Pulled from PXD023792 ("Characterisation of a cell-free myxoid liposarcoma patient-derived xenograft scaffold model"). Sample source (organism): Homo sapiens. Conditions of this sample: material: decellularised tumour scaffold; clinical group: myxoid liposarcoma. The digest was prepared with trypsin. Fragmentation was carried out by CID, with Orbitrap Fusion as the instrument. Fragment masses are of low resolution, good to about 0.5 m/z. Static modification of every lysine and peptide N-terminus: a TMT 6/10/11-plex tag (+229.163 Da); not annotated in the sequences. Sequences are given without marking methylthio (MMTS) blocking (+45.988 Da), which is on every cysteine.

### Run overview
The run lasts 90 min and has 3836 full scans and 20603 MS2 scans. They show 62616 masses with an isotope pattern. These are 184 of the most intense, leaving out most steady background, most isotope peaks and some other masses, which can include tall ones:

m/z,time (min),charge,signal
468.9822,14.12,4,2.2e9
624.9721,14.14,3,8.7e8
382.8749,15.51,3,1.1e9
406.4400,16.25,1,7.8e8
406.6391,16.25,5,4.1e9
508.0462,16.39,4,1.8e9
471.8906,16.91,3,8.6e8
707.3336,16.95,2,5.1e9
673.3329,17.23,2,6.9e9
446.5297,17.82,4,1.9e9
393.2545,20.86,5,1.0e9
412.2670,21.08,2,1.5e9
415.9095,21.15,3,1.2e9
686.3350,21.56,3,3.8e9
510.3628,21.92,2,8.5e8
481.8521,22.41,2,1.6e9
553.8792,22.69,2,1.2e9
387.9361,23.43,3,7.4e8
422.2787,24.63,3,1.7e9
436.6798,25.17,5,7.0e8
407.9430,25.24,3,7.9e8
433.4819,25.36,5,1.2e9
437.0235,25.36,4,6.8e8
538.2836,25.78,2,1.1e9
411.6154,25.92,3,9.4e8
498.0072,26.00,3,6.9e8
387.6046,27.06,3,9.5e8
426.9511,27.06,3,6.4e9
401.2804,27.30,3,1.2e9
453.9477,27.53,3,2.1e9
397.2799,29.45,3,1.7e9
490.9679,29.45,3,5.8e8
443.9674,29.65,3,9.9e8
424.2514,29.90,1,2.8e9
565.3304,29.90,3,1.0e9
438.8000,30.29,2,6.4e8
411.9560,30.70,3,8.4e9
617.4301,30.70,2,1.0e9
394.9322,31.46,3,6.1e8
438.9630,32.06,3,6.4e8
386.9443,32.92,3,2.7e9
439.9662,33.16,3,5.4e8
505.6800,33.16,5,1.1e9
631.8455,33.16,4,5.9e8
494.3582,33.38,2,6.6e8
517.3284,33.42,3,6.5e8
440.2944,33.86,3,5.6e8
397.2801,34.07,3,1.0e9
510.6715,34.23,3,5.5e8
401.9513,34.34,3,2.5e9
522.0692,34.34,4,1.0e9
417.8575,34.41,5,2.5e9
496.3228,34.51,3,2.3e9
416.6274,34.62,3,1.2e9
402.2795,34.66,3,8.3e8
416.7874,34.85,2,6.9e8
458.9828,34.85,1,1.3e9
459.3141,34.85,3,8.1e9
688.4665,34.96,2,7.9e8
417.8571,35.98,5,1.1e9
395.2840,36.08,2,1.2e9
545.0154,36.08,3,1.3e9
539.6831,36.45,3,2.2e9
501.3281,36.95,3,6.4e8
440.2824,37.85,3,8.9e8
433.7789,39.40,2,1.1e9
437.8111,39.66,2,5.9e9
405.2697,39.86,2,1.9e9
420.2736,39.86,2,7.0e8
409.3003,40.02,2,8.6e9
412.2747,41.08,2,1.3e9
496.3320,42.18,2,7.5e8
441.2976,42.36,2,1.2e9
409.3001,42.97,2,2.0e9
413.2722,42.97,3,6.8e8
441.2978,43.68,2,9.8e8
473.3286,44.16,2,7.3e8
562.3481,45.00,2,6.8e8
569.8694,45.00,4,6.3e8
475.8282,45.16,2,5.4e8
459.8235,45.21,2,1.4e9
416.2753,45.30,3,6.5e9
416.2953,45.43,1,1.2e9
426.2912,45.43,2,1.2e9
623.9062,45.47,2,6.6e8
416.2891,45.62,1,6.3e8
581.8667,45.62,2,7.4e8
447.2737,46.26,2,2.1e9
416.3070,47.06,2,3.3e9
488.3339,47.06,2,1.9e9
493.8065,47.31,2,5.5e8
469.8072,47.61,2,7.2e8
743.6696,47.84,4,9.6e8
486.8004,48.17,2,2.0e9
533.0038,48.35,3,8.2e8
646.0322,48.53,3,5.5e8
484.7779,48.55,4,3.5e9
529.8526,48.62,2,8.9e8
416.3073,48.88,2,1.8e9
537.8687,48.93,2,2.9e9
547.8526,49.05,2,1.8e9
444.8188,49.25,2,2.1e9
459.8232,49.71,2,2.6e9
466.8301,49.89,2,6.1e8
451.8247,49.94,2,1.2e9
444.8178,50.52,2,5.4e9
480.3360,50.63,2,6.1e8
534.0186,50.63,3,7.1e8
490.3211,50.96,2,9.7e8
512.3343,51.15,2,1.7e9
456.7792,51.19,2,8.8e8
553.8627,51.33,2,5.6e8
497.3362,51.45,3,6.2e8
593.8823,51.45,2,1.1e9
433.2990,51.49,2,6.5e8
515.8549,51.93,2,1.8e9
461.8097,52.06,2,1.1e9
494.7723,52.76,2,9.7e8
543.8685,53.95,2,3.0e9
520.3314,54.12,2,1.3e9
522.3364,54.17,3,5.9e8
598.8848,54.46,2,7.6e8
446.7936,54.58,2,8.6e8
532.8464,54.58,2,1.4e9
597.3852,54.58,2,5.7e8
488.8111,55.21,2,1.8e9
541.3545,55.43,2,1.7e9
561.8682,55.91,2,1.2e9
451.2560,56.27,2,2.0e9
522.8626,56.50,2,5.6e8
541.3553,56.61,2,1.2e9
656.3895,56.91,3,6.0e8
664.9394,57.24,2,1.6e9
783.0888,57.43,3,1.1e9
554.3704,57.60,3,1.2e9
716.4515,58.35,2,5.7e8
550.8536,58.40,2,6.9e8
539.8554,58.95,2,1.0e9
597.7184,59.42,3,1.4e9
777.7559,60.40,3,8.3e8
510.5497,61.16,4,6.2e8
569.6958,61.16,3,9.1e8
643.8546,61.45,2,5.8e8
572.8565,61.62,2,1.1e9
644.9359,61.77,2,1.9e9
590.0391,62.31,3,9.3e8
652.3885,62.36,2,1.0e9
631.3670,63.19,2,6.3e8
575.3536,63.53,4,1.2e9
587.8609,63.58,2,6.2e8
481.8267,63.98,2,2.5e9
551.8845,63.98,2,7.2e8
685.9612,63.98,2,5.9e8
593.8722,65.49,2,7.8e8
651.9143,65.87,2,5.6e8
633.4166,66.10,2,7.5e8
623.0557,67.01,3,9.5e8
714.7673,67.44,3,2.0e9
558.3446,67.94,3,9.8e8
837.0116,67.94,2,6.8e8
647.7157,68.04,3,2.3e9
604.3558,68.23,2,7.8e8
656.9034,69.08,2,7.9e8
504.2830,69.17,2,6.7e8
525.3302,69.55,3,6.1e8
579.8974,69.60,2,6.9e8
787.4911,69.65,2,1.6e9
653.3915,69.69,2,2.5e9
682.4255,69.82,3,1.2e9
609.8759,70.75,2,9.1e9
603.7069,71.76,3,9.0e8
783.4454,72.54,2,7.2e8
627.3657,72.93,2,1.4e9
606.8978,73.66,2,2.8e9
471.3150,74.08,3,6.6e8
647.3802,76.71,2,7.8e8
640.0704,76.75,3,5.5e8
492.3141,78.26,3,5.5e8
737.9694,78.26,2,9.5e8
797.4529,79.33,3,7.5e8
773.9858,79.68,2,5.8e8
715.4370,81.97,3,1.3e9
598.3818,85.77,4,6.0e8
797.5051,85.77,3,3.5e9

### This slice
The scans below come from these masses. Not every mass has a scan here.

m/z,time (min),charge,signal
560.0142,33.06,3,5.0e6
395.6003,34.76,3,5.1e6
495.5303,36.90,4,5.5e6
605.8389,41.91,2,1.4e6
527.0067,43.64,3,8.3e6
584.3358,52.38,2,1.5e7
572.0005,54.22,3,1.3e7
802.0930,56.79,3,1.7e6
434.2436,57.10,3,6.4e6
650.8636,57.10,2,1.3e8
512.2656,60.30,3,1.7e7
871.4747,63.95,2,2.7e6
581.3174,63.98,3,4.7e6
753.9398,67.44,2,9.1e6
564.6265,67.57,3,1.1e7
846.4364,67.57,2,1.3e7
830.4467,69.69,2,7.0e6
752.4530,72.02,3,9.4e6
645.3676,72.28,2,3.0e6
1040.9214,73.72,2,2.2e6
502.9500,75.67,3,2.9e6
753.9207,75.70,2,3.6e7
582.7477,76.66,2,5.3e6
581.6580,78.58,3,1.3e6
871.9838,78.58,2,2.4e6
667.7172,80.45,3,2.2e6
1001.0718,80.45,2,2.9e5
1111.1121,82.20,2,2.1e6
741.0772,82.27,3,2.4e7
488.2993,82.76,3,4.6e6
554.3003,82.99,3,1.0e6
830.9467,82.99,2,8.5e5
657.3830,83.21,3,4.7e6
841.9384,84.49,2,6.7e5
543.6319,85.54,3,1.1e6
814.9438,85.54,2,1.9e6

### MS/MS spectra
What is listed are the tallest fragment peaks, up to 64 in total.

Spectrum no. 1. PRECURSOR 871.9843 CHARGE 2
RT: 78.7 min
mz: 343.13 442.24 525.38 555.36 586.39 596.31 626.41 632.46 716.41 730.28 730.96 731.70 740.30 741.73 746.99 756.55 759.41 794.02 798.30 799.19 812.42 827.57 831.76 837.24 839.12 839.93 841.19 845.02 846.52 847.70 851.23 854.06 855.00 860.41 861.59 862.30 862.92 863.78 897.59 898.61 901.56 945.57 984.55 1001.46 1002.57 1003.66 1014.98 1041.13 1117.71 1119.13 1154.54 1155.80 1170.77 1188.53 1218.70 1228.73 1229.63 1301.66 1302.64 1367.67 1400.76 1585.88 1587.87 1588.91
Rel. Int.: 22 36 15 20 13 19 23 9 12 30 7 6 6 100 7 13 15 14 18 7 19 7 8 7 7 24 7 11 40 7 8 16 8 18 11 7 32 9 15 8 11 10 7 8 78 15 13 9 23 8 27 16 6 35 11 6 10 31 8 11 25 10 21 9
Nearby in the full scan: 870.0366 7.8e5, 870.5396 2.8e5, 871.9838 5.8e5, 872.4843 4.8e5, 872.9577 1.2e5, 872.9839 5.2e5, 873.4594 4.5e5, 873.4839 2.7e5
Peak annotations: 525.38 [y2 +CK], 596.31 [y3 +A], 759.41 [y4 +Y], 846.52 [y5 +S], 945.57 [y6 +V], 1002.57 [y7 +G], 1117.71 [y8 +D], 1188.53 [y9 +A], 1301.66 [y10 +L], 1400.76 [y11 +V], 343.13 [b1 +L], 442.24 [b2 +V], 555.36 [b3 +L], 626.41 [b4 +A], 741.73 [b5 +D], 798.30 [b6 +G], 897.59 [b7 +V], 1218.70 [b10 +SYA], 1367.67 [b11 +C], 862.92 [parent-18^2], 799.19 [b6 M+1], 847.70 [y5 M+1], 898.61 [b7 M+1], 1003.66 [y7 M+1], 1302.64 [y10 M+1]
Peptide: LVLADGVSYACK
Chance of being right: 0.99
Not ruled out: none

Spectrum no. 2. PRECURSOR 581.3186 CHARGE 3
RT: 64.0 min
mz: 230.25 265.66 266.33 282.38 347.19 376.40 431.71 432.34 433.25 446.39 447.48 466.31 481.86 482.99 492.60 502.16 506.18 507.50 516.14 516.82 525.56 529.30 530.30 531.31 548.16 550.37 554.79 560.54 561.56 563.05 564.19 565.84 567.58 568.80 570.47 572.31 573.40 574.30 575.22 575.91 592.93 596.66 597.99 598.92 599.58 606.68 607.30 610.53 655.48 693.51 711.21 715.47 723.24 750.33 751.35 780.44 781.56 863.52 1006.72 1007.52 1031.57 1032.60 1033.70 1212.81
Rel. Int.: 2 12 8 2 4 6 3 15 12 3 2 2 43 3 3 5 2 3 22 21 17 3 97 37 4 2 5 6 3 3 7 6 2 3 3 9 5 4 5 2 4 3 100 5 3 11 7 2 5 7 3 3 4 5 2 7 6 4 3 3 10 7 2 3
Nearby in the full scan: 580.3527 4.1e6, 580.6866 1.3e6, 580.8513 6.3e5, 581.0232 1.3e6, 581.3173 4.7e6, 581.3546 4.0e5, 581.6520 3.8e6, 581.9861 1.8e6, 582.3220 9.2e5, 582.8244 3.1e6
Peak annotations: 376.40 [y1 +K], 530.30 [y3 +PG], 265.66 [y3^2], 693.51 [y4 +Y], 780.44 [y5 +S], 750.33 [b5], 863.52 [b6 +L], 432.34 [b6^2], 481.86 [b7^2 +V], 525.56 [b8^2 +S], 606.68 [b9^2 +Y], 655.48 [b10^2 +P], 1031.57 [b8-18], 516.14 [b8-18^2], 597.99 [b9-18^2], 531.31 [y3 M+1], 751.35 [b5 M+1], 1032.60 [b8-18 M+1]
Peptide: TCAAQLVSYPGK
Chance of being right: 0.99
Not ruled out: none

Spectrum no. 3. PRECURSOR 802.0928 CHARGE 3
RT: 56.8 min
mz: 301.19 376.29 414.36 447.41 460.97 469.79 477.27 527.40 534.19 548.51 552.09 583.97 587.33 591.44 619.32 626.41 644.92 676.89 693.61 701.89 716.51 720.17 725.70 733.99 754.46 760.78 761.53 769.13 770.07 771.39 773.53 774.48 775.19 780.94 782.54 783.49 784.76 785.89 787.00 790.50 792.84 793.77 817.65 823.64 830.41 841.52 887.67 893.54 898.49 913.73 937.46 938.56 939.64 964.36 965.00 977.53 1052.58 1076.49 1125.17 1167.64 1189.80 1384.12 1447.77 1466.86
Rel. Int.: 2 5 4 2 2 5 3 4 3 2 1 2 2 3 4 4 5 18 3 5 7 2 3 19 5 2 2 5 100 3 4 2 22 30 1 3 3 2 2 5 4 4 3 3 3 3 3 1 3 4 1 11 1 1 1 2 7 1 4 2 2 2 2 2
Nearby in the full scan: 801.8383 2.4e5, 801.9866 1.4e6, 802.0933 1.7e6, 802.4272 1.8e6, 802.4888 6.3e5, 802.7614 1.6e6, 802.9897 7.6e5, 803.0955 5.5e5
Peak annotations: 376.29 [y1 +K], 477.27 [y2 +T], 591.44 [y3 +N], 754.46 [y4 +Y], 841.52 [y5 +S], 938.56 [y6 +P], 469.79 [y6^2], 1052.58 [y7 +N], 1167.64 [y8 +D], 583.97 [b6^2], 619.32 [b7^2 +A], 676.89 [b8^2 +D], 773.53 [b10-18^2], 898.49 [b12-18^2], 733.99 [b9^2 or y11-18^2], 939.64 [y6 M+1]
Peptide: KLCAM(+15.99)VADNPSYNTK
Chance of being right: 0.99
Not ruled out: none

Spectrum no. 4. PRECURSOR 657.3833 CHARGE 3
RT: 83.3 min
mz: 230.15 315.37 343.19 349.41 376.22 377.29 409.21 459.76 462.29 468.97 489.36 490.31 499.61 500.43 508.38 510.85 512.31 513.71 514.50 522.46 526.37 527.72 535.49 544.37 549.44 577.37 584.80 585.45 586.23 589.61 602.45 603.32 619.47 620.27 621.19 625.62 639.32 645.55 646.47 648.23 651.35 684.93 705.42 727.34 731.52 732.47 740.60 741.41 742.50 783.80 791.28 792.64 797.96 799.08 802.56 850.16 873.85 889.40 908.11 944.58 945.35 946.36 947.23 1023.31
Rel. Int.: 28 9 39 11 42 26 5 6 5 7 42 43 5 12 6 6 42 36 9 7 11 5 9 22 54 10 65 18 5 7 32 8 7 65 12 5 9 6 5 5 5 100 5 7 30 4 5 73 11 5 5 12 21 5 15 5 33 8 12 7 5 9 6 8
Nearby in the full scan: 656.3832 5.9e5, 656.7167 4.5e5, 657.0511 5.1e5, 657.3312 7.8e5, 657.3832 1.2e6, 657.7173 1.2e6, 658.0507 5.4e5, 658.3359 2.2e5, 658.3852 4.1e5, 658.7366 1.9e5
Peak annotations: 376.22 [y1 +K], 489.36 [y2 +I], 602.45 [y3 +L], 731.52 [y4 +E], 802.56 [y5 +A], 944.58 [y7 +AA], 343.19 [b1 +I], 740.60 [b5], 889.40 [b6 +C], 513.71 [b7^2 +H], 549.44 [b8^2 +A], 584.80 [b9^2 +A], 620.27 [b10^2 +A], 684.93 [b11^2 +E], 741.41 [b12^2 +L], 797.96 [b13^2 +I], 603.32 [y3 M+1]
Peptide: ILVQGCHAAAELIK
Chance of being right: 0.99
Not ruled out: none

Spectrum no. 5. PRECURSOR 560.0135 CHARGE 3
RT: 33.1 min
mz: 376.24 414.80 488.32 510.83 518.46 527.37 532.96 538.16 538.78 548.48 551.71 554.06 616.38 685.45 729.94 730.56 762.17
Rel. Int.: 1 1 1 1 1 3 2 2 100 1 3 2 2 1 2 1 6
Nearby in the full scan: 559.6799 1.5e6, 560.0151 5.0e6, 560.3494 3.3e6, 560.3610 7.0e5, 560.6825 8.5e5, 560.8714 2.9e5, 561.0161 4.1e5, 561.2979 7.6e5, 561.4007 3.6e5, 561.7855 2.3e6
Peak annotations: 616.38 [b7^2], 554.06 [parent-18^3]
Peptide: KLQM(+15.99)GQAAK
Chance of being right: 0.90
Not ruled out: none

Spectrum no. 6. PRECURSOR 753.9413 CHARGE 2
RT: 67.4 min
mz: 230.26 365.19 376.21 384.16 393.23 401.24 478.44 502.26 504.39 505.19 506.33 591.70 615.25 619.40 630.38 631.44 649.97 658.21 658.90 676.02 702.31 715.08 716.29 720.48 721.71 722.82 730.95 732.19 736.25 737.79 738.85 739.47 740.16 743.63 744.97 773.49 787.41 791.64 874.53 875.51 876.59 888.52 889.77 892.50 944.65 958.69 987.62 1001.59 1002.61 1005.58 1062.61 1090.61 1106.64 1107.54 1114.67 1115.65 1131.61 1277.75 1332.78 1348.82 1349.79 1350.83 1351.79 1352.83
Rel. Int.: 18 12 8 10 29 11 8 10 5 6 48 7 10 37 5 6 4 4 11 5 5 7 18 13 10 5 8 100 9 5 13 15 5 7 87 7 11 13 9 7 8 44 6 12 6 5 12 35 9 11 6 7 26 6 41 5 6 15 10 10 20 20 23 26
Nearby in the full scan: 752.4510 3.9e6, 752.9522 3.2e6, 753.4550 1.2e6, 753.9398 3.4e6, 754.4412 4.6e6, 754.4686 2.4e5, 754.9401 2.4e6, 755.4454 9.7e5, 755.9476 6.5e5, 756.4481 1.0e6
Peak annotations: 401.24 [y3 +PER], 502.26 [y4 +T], 615.25 [y5 +L], 716.29 [y6 +T], 787.41 [y7 +A], 888.52 [y8 +T], 1001.59 [y9 +I], 1114.67 [y10 +L], 393.23 [b1 +Y], 506.33 [b2 +L], 619.40 [b3 +I], 720.48 [b4 +T], 791.64 [b5 +A], 892.50 [b6 +T], 1005.58 [b7 +L], 1106.64 [b8 +T], 1332.78 [b10 +PE], 384.16 [y3-17], 702.31 [b4-18], 773.49 [b5-18], 874.53 [b6-18], 987.62 [b7-18], 365.19 [a1], 478.44 [a2], 744.97 [parent-18^2], 1002.61 [y9 M+1], 1107.54 [b8 M+1], 1115.65 [y10 M+1]
Peptide: YLITATLTPER
Chance of being right: 0.99
Not ruled out: none

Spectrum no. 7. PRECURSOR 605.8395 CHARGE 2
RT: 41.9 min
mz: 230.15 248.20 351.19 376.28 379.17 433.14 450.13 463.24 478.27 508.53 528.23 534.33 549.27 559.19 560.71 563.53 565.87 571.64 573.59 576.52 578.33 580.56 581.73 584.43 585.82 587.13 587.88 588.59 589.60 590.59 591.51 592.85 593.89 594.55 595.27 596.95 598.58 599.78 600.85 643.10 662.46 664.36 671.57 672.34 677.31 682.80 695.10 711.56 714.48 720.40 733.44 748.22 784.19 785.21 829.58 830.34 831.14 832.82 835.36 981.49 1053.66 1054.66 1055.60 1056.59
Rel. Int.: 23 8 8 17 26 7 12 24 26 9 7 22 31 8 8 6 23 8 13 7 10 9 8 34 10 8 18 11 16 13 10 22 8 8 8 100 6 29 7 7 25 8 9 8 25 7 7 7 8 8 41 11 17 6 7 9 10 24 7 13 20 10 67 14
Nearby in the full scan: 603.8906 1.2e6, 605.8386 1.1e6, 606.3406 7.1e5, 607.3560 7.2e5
Peak annotations: 376.28 [y1 +K], 463.24 [y2 +S], 534.33 [y3 +A], 662.46 [y4 +Q], 733.44 [y5 +A], 379.17 [b1 +C], 478.27 [b2 +V], 549.27 [b3 +A], 677.31 [b4 +Q], 748.22 [b5 +A], 835.36 [b6 +S], 351.19 [a1], 720.40 [a5], 596.95 [parent-18^2]
Peptide: CVAQASK
Chance of being right: 0.99
Not ruled out: none

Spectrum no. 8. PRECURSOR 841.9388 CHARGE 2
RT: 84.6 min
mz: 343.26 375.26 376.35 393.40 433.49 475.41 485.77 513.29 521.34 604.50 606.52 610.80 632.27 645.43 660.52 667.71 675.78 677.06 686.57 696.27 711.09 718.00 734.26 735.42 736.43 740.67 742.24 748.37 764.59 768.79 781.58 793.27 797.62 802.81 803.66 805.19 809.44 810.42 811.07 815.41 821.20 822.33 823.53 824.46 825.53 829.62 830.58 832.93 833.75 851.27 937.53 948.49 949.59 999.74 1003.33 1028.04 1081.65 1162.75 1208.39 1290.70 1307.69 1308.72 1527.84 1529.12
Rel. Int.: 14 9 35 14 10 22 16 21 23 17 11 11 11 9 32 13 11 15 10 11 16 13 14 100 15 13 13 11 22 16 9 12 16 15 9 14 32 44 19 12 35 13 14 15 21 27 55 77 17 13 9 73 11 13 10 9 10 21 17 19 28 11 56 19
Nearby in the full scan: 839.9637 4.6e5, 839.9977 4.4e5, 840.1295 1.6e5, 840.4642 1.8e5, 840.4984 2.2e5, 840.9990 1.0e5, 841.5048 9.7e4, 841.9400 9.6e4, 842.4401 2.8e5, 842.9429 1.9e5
Peak annotations: 376.35 [y1 +K], 475.41 [y2 +V], 735.42 [y4 +FL], 1162.75 [y7 +YCD], 1290.70 [y8 +Q], 393.40 [b1 +Y], 521.34 [b2 +Q], 948.49 [b5 +YCD], 1307.69 [b8 +FLV], 815.41 [b4-18], 832.93 [parent-18^2], 736.43 [y4 M+1], 949.59 [b5 M+1], 1308.72 [b8 M+1]
Peptide: YQYCDFLVK
Chance of being right: 0.99
Not ruled out: none

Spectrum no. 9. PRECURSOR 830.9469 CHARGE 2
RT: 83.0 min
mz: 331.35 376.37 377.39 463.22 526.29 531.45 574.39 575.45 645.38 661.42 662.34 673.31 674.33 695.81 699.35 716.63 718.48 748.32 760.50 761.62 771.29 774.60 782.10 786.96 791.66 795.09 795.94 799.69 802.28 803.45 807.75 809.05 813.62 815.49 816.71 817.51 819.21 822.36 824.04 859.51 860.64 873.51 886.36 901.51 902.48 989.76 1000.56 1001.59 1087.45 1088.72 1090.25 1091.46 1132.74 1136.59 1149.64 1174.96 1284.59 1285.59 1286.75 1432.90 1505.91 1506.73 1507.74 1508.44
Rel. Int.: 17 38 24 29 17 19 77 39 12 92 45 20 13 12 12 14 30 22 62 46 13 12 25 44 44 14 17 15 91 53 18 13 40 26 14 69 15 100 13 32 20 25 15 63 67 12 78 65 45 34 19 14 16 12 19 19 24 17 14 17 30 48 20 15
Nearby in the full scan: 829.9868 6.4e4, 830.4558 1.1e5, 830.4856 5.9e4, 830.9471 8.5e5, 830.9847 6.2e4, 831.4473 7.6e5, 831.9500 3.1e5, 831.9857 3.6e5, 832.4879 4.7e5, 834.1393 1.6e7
Peak annotations: 376.37 [y1 +K], 574.39 [y3 +PT], 661.42 [y4 +S], 760.50 [y5 +V], 859.51 [y6 +V], 1284.59 [y9 +CFE], 526.29 [b2 +FC], 673.31 [b3 +F], 802.28 [b4 +E], 901.51 [b5 +V], 1000.56 [b6 +V], 1087.45 [b7 +S], 645.38 [a3], 822.36 [parent-18^2], 662.34 [y4 M+1], 803.45 [b4 M+1], 860.64 [y6 M+1]
Peptide: FCFEVVSPTK
Chance of being right: 0.99
Not ruled out: none

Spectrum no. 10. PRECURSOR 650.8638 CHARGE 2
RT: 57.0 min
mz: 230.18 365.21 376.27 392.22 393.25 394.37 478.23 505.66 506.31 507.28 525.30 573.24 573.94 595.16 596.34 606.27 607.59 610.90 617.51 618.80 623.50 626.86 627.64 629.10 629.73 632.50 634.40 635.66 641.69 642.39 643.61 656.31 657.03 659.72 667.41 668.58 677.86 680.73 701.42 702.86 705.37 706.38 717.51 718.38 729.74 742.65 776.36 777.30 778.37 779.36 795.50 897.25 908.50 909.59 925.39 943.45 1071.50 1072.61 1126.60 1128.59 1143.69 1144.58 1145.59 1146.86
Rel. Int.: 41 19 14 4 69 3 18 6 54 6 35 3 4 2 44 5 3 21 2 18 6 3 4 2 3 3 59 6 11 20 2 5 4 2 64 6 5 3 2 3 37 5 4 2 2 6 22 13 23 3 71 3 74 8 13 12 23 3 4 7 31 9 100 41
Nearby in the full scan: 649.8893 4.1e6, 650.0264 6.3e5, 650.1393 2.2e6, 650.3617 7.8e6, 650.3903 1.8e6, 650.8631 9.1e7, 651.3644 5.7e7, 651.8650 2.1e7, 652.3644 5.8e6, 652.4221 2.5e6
Peak annotations: 376.27 [y1 +K], 525.30 [y2 +C], 596.34 [y3 +A], 667.41 [y4 +A], 795.50 [y5 +Q], 908.50 [y6 +I], 393.25 [b1 +Y], 506.31 [b2 +I], 634.40 [b3 +Q], 705.37 [b4 +A], 776.36 [b5 +A], 925.39 [b6 +C], 778.37 [y5-17], 365.21 [a1], 478.23 [a2], 641.69 [parent-18^2], 394.37 [b1 M+1], 668.58 [y4 M+1], 706.38 [b4 M+1], 777.30 [b5 M+1], 779.36 [y5-17 M+1], 909.59 [y6 M+1]
Peptide: YIQAACK
Chance of being right: 0.99
Not ruled out: none

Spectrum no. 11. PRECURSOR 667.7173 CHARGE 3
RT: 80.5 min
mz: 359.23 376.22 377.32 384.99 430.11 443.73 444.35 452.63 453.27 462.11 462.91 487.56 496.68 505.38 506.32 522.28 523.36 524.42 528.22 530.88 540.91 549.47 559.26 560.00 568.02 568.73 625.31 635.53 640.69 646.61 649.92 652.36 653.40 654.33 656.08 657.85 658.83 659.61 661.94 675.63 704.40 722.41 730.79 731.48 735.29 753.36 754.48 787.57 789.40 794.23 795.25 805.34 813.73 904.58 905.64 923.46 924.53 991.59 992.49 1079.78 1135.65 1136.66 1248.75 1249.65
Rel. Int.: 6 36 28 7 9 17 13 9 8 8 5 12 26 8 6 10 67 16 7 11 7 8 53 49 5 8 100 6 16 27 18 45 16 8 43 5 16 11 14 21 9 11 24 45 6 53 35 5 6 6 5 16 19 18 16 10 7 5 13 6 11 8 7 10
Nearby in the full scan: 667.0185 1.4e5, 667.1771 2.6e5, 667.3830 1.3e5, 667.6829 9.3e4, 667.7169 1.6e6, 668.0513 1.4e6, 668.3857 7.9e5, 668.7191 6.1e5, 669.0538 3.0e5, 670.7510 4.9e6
Peak annotations: 376.22 [y1 +K], 523.36 [y2 +M(+15.99)], 652.36 [y3 +E], 753.36 [y4 +T], 923.46 [y6 +GI], 549.47 [y8^2 +SS], 704.40 [b4], 904.58 [b6 +TV], 991.59 [b7 +S], 1135.65 [b9 +SG], 568.73 [b9^2], 1248.75 [b10 +I], 625.31 [b10^2], 675.63 [b11^2 +T], 813.73 [b13^2 +EM(+15.99)], 359.23 [y1-17], 505.38 [y2-18], 992.49 [y7-18], 787.57 [b5-18], 530.88 [b8-18^2], 559.26 [b9-18^2], 496.68 [b7^2 or y7-18^2], 661.94 [parent-18^3], 524.42 [y2 M+1], 653.40 [y3 M+1], 924.53 [y6 M+1], 1136.66 [b9 M+1]
Peptide: FTLLTVSSGITEM(+15.99)K
Chance of being right: 0.99
Not ruled out: none

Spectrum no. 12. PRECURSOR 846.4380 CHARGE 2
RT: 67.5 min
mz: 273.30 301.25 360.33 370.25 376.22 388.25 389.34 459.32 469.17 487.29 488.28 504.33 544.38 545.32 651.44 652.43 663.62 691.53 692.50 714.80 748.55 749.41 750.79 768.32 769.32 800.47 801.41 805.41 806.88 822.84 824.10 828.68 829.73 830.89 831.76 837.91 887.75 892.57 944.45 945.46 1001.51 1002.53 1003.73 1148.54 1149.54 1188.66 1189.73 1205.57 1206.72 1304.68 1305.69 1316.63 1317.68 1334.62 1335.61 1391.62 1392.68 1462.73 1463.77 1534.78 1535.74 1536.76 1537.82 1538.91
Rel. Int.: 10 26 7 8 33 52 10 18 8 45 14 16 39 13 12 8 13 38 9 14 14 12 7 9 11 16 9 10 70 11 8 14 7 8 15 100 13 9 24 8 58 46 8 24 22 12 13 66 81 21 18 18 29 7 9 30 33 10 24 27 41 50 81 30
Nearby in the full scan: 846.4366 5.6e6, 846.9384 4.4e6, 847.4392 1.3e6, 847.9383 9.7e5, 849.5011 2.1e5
Peak annotations: 376.22 [y1 +K], 504.33 [y2 +Q], 651.44 [y3 +F], 800.47 [y4 +C], 944.45 [y6 +GS], 1001.51 [y7 +G], 1148.54 [y8 +F], 1205.57 [y9 +G], 1304.68 [y10 +V], 1391.62 [y11 +S], 301.25 [b1 +A], 388.25 [b2 +S], 487.29 [b3 +V], 544.38 [b4 +G], 691.53 [b5 +F], 748.55 [b6 +G], 805.41 [b7 +G], 892.57 [b8 +S], 1316.63 [b11 +CFQ], 370.25 [b2-18], 273.30 [a1], 360.33 [a2], 459.32 [a3], 837.91 [parent-18^2], 389.34 [b2 M+1], 488.28 [b3 M+1], 545.32 [b4 M+1], 692.50 [b5 M+1], 801.41 [y4 M+1], 945.46 [y6 M+1], 1002.53 [y7 M+1], 1149.54 [y8 M+1], 1305.69 [y10 M+1]
Peptide: ASVGFGGSCFQK
Chance of being right: 0.99
Not ruled out: none

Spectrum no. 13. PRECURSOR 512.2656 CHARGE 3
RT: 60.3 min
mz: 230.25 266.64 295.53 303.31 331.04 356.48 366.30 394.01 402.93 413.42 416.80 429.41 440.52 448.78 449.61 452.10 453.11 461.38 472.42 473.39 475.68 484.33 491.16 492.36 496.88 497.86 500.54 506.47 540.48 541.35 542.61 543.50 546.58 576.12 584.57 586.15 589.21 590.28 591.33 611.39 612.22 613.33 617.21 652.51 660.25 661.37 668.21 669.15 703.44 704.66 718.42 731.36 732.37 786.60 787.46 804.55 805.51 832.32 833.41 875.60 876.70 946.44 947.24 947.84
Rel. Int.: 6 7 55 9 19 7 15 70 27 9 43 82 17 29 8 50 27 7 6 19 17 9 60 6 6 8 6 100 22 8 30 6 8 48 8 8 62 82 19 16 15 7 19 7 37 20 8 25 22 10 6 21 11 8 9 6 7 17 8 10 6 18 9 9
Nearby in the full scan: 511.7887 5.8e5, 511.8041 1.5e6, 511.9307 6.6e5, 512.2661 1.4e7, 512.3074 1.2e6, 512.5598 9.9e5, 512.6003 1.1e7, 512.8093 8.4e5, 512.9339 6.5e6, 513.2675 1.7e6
Peak annotations: 452.10 [y4], 589.21 [y5 +H], 660.25 [y6 +A], 731.36 [y7 +A], 366.30 [y7^2], 832.32 [y8 +T], 416.80 [y8^2], 473.39 [y9^2 +L], 491.16 [b2 +NF], 590.28 [b3 +V], 703.44 [b4 +L], 804.55 [b5 +T], 875.60 [b6 +A], 946.44 [b7 +A], 542.61 [b8^2 +H], 652.51 [b10^2 +CA], 787.46 [b5-17], 429.41 [b6-18^2], 506.47 [parent-18^3], 492.36 [b2 M+1], 591.33 [b3 M+1], 661.37 [y6 M+1], 732.37 [y7 M+1], 833.41 [y8 M+1], 876.70 [b6 M+1]
Peptide: NFVLTAAHCAGR
Chance of being right: 0.99
Not ruled out: none

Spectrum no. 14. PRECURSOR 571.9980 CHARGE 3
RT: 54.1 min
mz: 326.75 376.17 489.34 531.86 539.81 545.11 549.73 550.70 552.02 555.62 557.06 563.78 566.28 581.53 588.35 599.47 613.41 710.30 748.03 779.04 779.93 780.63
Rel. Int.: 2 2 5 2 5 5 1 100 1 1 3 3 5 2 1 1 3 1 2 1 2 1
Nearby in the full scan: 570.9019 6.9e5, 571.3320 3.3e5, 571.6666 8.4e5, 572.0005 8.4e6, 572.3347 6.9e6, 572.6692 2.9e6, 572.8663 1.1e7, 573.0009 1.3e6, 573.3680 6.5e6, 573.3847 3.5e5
Peak annotations: 489.34 [y2 +LK], 563.78 [b9^2], 613.41 [b10^2 +V]
Peptide: PDSGNPLDTVLK
Chance of being right: 0.80
Not ruled out: none

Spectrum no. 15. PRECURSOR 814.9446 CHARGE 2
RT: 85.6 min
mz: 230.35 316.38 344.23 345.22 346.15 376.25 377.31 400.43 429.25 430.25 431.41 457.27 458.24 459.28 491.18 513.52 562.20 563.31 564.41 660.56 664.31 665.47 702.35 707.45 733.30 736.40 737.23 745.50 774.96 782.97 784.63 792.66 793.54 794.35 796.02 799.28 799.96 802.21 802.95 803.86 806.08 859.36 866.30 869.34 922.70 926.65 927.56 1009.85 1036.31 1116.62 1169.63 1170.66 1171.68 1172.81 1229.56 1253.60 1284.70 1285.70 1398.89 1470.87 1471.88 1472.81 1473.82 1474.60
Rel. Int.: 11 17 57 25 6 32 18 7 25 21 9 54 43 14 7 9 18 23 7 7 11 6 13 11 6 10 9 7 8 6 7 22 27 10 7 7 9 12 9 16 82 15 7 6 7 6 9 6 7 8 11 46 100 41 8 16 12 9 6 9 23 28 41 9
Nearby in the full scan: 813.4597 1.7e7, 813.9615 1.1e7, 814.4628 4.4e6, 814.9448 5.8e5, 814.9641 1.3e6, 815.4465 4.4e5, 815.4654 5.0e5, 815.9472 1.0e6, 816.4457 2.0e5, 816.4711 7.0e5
Peak annotations: 376.25 [y1 +K], 491.18 [y2 +D], 707.45 [y4 +SE], 1116.62 [y7 +FCL], 1229.56 [y8 +L], 400.43 [b2 +AV], 513.52 [b3 +L], 660.56 [b4 +F], 922.70 [b6 +CL], 1253.60 [b9 +SED], 806.08 [parent-18^2]
Peptide: AVLFCLSEDK
Chance of being right: 0.99
Not ruled out: none

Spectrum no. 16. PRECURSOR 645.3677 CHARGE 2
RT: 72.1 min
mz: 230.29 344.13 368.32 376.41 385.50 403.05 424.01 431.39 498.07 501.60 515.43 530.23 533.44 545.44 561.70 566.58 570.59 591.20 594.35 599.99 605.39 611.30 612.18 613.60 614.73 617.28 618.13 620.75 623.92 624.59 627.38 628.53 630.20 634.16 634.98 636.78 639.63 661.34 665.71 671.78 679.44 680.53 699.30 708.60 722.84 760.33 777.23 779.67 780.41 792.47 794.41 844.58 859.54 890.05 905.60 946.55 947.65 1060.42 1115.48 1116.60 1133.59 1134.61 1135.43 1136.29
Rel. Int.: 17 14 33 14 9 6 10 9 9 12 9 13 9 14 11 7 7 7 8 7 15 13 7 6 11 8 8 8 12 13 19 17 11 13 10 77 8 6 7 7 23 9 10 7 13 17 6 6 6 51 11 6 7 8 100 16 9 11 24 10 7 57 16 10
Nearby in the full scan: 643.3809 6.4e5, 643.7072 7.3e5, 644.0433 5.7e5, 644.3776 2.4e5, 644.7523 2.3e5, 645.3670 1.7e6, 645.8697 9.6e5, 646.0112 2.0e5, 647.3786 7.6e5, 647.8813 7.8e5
Peak annotations: 498.07 [y4], 611.30 [y5 +I], 760.33 [y6 +C], 859.54 [y7 +V], 946.55 [y8 +S], 344.13 [b1 +N], 431.39 [b2 +S], 530.23 [b3 +V], 792.47 [b5 +CI], 905.60 [b6 +I], 1115.48 [b8 +PL], 594.35 [y5-17], 661.34 [b4-18], 403.05 [a2], 636.78 [parent-18^2], 947.65 [y8 M+1], 1116.60 [b8 M+1]
Peptide: NSVCIIPLR
Chance of being right: 0.99
Not ruled out: none

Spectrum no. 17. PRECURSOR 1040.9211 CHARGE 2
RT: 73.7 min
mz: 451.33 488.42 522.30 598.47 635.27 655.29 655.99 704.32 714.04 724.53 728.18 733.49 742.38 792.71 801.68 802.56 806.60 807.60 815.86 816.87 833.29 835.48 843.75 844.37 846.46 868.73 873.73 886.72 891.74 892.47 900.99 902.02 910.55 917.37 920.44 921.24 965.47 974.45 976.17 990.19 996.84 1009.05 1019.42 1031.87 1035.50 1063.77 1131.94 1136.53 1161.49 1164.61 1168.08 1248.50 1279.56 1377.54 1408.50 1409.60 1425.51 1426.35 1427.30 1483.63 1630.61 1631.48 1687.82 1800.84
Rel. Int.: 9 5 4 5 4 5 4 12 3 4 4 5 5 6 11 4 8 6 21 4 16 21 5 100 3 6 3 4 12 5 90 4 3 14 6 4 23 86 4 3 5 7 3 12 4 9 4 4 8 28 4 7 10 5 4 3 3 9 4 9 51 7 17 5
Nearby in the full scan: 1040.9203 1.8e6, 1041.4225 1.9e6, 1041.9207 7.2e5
Peak annotations: 451.33 [y4], 598.47 [y5 +F], 655.29 [y6 +G], 917.37 [y8 +DM(+15.99)], 1161.49 [y10 +DE], 1248.50 [y11 +S], 1377.54 [y12 +E], 488.42 [b2 +EE], 704.32 [b4 +SE], 833.29 [b5 +E], 920.44 [b6 +S], 1035.50 [b7 +D], 1164.61 [b8 +E], 1279.56 [b9 +D], 1483.63 [b11 +M(+15.99)G], 1630.61 [b12 +F], 1687.82 [b13 +G], 1800.84 [b14 +L], 1408.50 [b10-18], 892.47 [a6], 1136.53 [a8], 1031.87 [parent-18^2], 921.24 [b6 M+1], 1409.60 [b10-18 M+1], 1631.48 [b12 M+1]
Peptide: EESEESDEDM(+15.99)GFGLFD
Chance of being right: 0.99
Not ruled out: none

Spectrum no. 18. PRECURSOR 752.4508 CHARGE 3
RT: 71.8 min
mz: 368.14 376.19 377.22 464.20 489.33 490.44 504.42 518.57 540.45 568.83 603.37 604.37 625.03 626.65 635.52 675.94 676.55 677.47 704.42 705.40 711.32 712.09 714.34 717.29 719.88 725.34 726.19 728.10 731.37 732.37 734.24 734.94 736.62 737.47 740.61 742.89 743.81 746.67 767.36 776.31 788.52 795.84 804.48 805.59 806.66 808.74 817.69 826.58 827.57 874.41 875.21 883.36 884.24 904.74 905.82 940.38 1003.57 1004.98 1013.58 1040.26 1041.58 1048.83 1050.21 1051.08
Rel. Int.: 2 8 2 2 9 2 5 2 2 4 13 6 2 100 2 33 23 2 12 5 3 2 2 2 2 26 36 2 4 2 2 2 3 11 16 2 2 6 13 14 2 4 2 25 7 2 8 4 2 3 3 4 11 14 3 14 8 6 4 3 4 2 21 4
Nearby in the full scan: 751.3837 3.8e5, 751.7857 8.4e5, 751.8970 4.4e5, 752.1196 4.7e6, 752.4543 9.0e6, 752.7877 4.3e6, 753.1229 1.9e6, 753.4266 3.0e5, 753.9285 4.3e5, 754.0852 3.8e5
Peak annotations: 376.19 [y1 +K], 489.33 [y2 +L], 603.37 [y3 +N], 704.42 [y4 +T], 805.59 [y5 +T], 1003.57 [y7 +VV], 568.83 [b6^2], 675.94 [b8^2 +DV], 725.34 [b9^2 +V], 776.31 [b10^2 +T], 826.58 [b11^2 +T], 940.38 [b13^2 +NL], 626.65 [b7^2 or y13^3], 490.44 [y2 M+1], 604.37 [y3 M+1], 705.40 [y4 M+1], 806.66 [y5 M+1]
Peptide: FKGPFTDVVTTNLK isolated at M+1
Chance of being right: 0.90
Not ruled out: none

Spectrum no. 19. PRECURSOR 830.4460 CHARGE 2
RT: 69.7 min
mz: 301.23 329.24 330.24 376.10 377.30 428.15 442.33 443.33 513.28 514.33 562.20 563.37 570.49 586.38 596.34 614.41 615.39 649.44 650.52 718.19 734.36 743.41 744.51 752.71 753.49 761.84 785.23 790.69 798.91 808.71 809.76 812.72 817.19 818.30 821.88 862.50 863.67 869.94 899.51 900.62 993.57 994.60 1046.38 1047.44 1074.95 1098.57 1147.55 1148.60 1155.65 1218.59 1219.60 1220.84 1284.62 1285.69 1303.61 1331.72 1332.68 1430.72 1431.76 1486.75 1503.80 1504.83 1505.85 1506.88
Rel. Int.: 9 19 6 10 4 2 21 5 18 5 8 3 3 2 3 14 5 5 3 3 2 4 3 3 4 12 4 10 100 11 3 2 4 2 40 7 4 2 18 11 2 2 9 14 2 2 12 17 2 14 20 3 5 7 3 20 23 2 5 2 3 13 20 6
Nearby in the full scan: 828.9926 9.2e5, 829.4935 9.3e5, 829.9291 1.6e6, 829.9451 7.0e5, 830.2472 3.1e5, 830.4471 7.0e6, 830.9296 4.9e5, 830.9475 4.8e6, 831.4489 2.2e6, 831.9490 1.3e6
Peak annotations: 376.10 [y1 +K], 562.20 [y3 +GE], 649.44 [y4 +S], 899.51 [y6 +TC], 1046.38 [y7 +F], 1147.55 [y8 +T], 1218.59 [y9 +A], 1331.72 [y10 +I], 329.24 [b1 +V], 442.33 [b2 +I], 513.28 [b3 +A], 614.41 [b4 +T], 862.50 [b6 +FT], 1098.57 [b8 +CS], 1155.65 [b9 +G], 1284.62 [b10 +E], 596.34 [b4-18], 743.41 [b5-18], 993.57 [b7-18], 301.23 [a1], 586.38 [a4], 821.88 [parent-18^2], 443.33 [b2 M+1], 514.33 [b3 M+1], 563.37 [y3 M+1], 615.39 [b4 M+1], 863.67 [b6 M+1], 900.62 [y6 M+1]
Peptide: VIATFTCSGEK
Chance of being right: 0.99
Not ruled out: none

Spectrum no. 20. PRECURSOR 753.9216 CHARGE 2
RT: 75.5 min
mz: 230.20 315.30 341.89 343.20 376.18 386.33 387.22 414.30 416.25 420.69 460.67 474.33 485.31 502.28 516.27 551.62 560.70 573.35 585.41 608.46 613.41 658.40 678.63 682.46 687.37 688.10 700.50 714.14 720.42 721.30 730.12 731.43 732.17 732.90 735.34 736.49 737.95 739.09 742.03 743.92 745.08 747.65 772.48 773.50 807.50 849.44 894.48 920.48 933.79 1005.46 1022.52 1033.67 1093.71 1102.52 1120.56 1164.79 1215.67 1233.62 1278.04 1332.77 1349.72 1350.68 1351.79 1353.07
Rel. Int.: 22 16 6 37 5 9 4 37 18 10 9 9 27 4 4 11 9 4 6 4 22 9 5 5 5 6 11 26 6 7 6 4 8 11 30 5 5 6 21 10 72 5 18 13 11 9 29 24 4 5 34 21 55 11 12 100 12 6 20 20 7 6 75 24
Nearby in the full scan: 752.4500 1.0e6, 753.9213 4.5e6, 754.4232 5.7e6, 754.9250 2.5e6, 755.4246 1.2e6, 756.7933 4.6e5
Peak annotations: 474.33 [y4], 658.40 [y6 +AL], 807.50 [y7 +C], 894.48 [y8 +S], 1022.52 [y9 +Q], 1093.71 [y10 +A], 1164.79 [y11 +A], 343.20 [b1 +L], 414.30 [b2 +A], 485.31 [b3 +A], 613.41 [b4 +Q], 700.50 [b5 +S], 849.44 [b6 +C], 920.48 [b7 +A], 1033.67 [b8 +L], 1120.56 [b9 +S], 1233.62 [b10 +L], 1332.77 [b11 +V], 1005.46 [y9-17], 682.46 [b5-18], 1102.52 [b9-18], 1215.67 [b10-18], 315.30 [a1], 386.33 [a2], 585.41 [a4], 745.08 [parent-18^2]
Peptide: LAAQSCALSLVR
Chance of being right: 0.99
Not ruled out: none

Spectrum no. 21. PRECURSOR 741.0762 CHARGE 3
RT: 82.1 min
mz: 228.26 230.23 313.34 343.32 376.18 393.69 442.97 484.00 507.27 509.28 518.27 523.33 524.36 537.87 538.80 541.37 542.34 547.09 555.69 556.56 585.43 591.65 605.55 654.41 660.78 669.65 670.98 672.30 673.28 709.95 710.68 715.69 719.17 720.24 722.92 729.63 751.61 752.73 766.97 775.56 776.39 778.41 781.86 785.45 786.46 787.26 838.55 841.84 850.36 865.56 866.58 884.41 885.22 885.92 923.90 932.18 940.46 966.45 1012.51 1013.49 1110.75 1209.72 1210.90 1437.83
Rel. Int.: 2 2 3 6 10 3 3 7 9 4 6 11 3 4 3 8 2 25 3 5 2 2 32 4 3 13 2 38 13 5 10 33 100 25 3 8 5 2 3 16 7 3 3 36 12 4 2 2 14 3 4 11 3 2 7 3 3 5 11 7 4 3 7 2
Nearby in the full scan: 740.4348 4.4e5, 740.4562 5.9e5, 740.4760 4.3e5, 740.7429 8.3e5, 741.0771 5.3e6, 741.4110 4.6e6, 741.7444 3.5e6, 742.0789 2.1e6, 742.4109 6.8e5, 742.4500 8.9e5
Peak annotations: 376.18 [y1 +K], 523.33 [y2 +M(+15.99)], 672.30 [y3 +C], 785.45 [y4 +I], 884.41 [y5 +V], 1012.51 [y6 +Q], 343.32 [b1 +I], 541.37 [b3 +PT], 751.61 [b5 +PL], 865.56 [b6 +N], 966.45 [b7 +T], 1110.75 [b9 +SG], 1209.72 [b10 +V], 605.55 [b10^2], 669.65 [b11^2 +Q], 719.17 [b12^2 +V], 775.56 [b13^2 +I], 850.36 [b14^2 +C], 518.27 [b8-18^2], 547.09 [b9-18^2], 709.95 [b12-18^2], 524.36 [y2 M+1], 542.34 [b3 M+1], 673.28 [y3 M+1], 752.73 [b5 M+1], 786.46 [y4 M+1], 885.22 [y5 M+1], 1013.49 [y6 M+1]
Peptide: IPTPLNTSGVQVICM(+15.99)K
Chance of being right: 0.99
Not ruled out: none

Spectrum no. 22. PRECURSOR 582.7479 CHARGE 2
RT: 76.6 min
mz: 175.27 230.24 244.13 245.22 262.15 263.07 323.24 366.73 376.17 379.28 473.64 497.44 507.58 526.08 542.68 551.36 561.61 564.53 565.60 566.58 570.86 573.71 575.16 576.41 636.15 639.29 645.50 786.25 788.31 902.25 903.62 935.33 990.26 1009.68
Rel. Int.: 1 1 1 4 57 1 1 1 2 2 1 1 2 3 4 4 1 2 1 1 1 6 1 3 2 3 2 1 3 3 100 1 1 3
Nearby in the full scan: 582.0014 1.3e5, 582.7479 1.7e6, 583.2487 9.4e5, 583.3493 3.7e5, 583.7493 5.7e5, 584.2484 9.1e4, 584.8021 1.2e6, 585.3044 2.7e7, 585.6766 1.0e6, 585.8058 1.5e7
Peak annotations: 262.15 [y2 +SR], 788.31 [b4], 903.62 [b5 +D], 245.22 [y2-17], 573.71 [parent-18^2]
Peptide: CFLCDSR
Chance of being right: 0.90
Not ruled out: CFICDSR, 0.05

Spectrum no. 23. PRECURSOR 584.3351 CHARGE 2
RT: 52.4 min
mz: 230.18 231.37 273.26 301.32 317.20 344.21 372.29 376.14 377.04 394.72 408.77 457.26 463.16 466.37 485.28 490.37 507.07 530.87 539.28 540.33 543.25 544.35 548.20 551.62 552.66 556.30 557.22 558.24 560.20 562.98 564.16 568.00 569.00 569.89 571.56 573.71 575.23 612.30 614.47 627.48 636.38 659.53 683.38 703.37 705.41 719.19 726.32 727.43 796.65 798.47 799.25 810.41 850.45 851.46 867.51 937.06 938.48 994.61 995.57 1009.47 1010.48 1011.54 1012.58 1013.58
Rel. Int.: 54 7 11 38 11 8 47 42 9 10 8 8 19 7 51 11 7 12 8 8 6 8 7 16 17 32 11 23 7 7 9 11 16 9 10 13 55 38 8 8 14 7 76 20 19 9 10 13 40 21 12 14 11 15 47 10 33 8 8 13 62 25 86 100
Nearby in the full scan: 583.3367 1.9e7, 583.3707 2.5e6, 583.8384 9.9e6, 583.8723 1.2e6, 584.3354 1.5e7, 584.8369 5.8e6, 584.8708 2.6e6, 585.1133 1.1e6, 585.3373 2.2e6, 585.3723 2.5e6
Peak annotations: 376.14 [y1 +K], 463.16 [y2 +S], 612.30 [y3 +C], 683.38 [y4 +A], 796.65 [y5 +L], 867.51 [y6 +A], 301.32 [b1 +A], 372.29 [b2 +A], 485.28 [b3 +L], 556.30 [b4 +A], 705.41 [b5 +C], 850.45 [y6-17], 273.26 [a1], 344.21 [a2], 457.26 [a3], 575.23 [parent-18^2], 377.04 [y1 M+1], 557.22 [b4 M+1]
Peptide: AALACSK
Chance of being right: 0.99
Not ruled out: none

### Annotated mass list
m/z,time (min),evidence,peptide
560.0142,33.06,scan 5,KLQM(+15.99)GQAAK
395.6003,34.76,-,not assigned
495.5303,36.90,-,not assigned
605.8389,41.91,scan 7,CVAQASK
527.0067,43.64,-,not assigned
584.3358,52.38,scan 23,AALACSK
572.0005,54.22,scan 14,PDSGNPLDTVLK (uncertain)
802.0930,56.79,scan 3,KLCAM(+15.99)VADNPSYNTK
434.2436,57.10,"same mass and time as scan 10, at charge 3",YIQAACK
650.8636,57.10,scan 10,YIQAACK
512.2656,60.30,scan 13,NFVLTAAHCAGR
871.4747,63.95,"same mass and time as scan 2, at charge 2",TCAAQLVSYPGK
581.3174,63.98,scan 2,TCAAQLVSYPGK
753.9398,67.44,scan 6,YLITATLTPER
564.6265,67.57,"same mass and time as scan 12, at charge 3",ASVGFGGSCFQK
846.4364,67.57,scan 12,ASVGFGGSCFQK
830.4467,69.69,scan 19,VIATFTCSGEK
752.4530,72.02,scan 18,FKGPFTDVVTTNLK isolated at M+1
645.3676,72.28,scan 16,NSVCIIPLR
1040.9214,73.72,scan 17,EESEESDEDM(+15.99)GFGLFD
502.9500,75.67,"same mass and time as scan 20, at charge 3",LAAQSCALSLVR
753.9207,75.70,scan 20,LAAQSCALSLVR
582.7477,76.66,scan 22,CFLCDSR
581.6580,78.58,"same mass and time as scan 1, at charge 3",LVLADGVSYACK
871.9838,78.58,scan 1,LVLADGVSYACK
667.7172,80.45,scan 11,FTLLTVSSGITEM(+15.99)K
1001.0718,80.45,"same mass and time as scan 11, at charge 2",FTLLTVSSGITEM(+15.99)K
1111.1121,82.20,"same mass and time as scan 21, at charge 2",IPTPLNTSGVQVICM(+15.99)K
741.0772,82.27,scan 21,IPTPLNTSGVQVICM(+15.99)K
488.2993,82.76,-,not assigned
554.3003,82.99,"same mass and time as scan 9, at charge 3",FCFEVVSPTK
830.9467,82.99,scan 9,FCFEVVSPTK
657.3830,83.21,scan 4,ILVQGCHAAAELIK
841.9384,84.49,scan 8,YQYCDFLVK
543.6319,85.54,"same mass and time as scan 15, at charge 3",AVLFCLSEDK
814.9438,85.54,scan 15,AVLFCLSEDK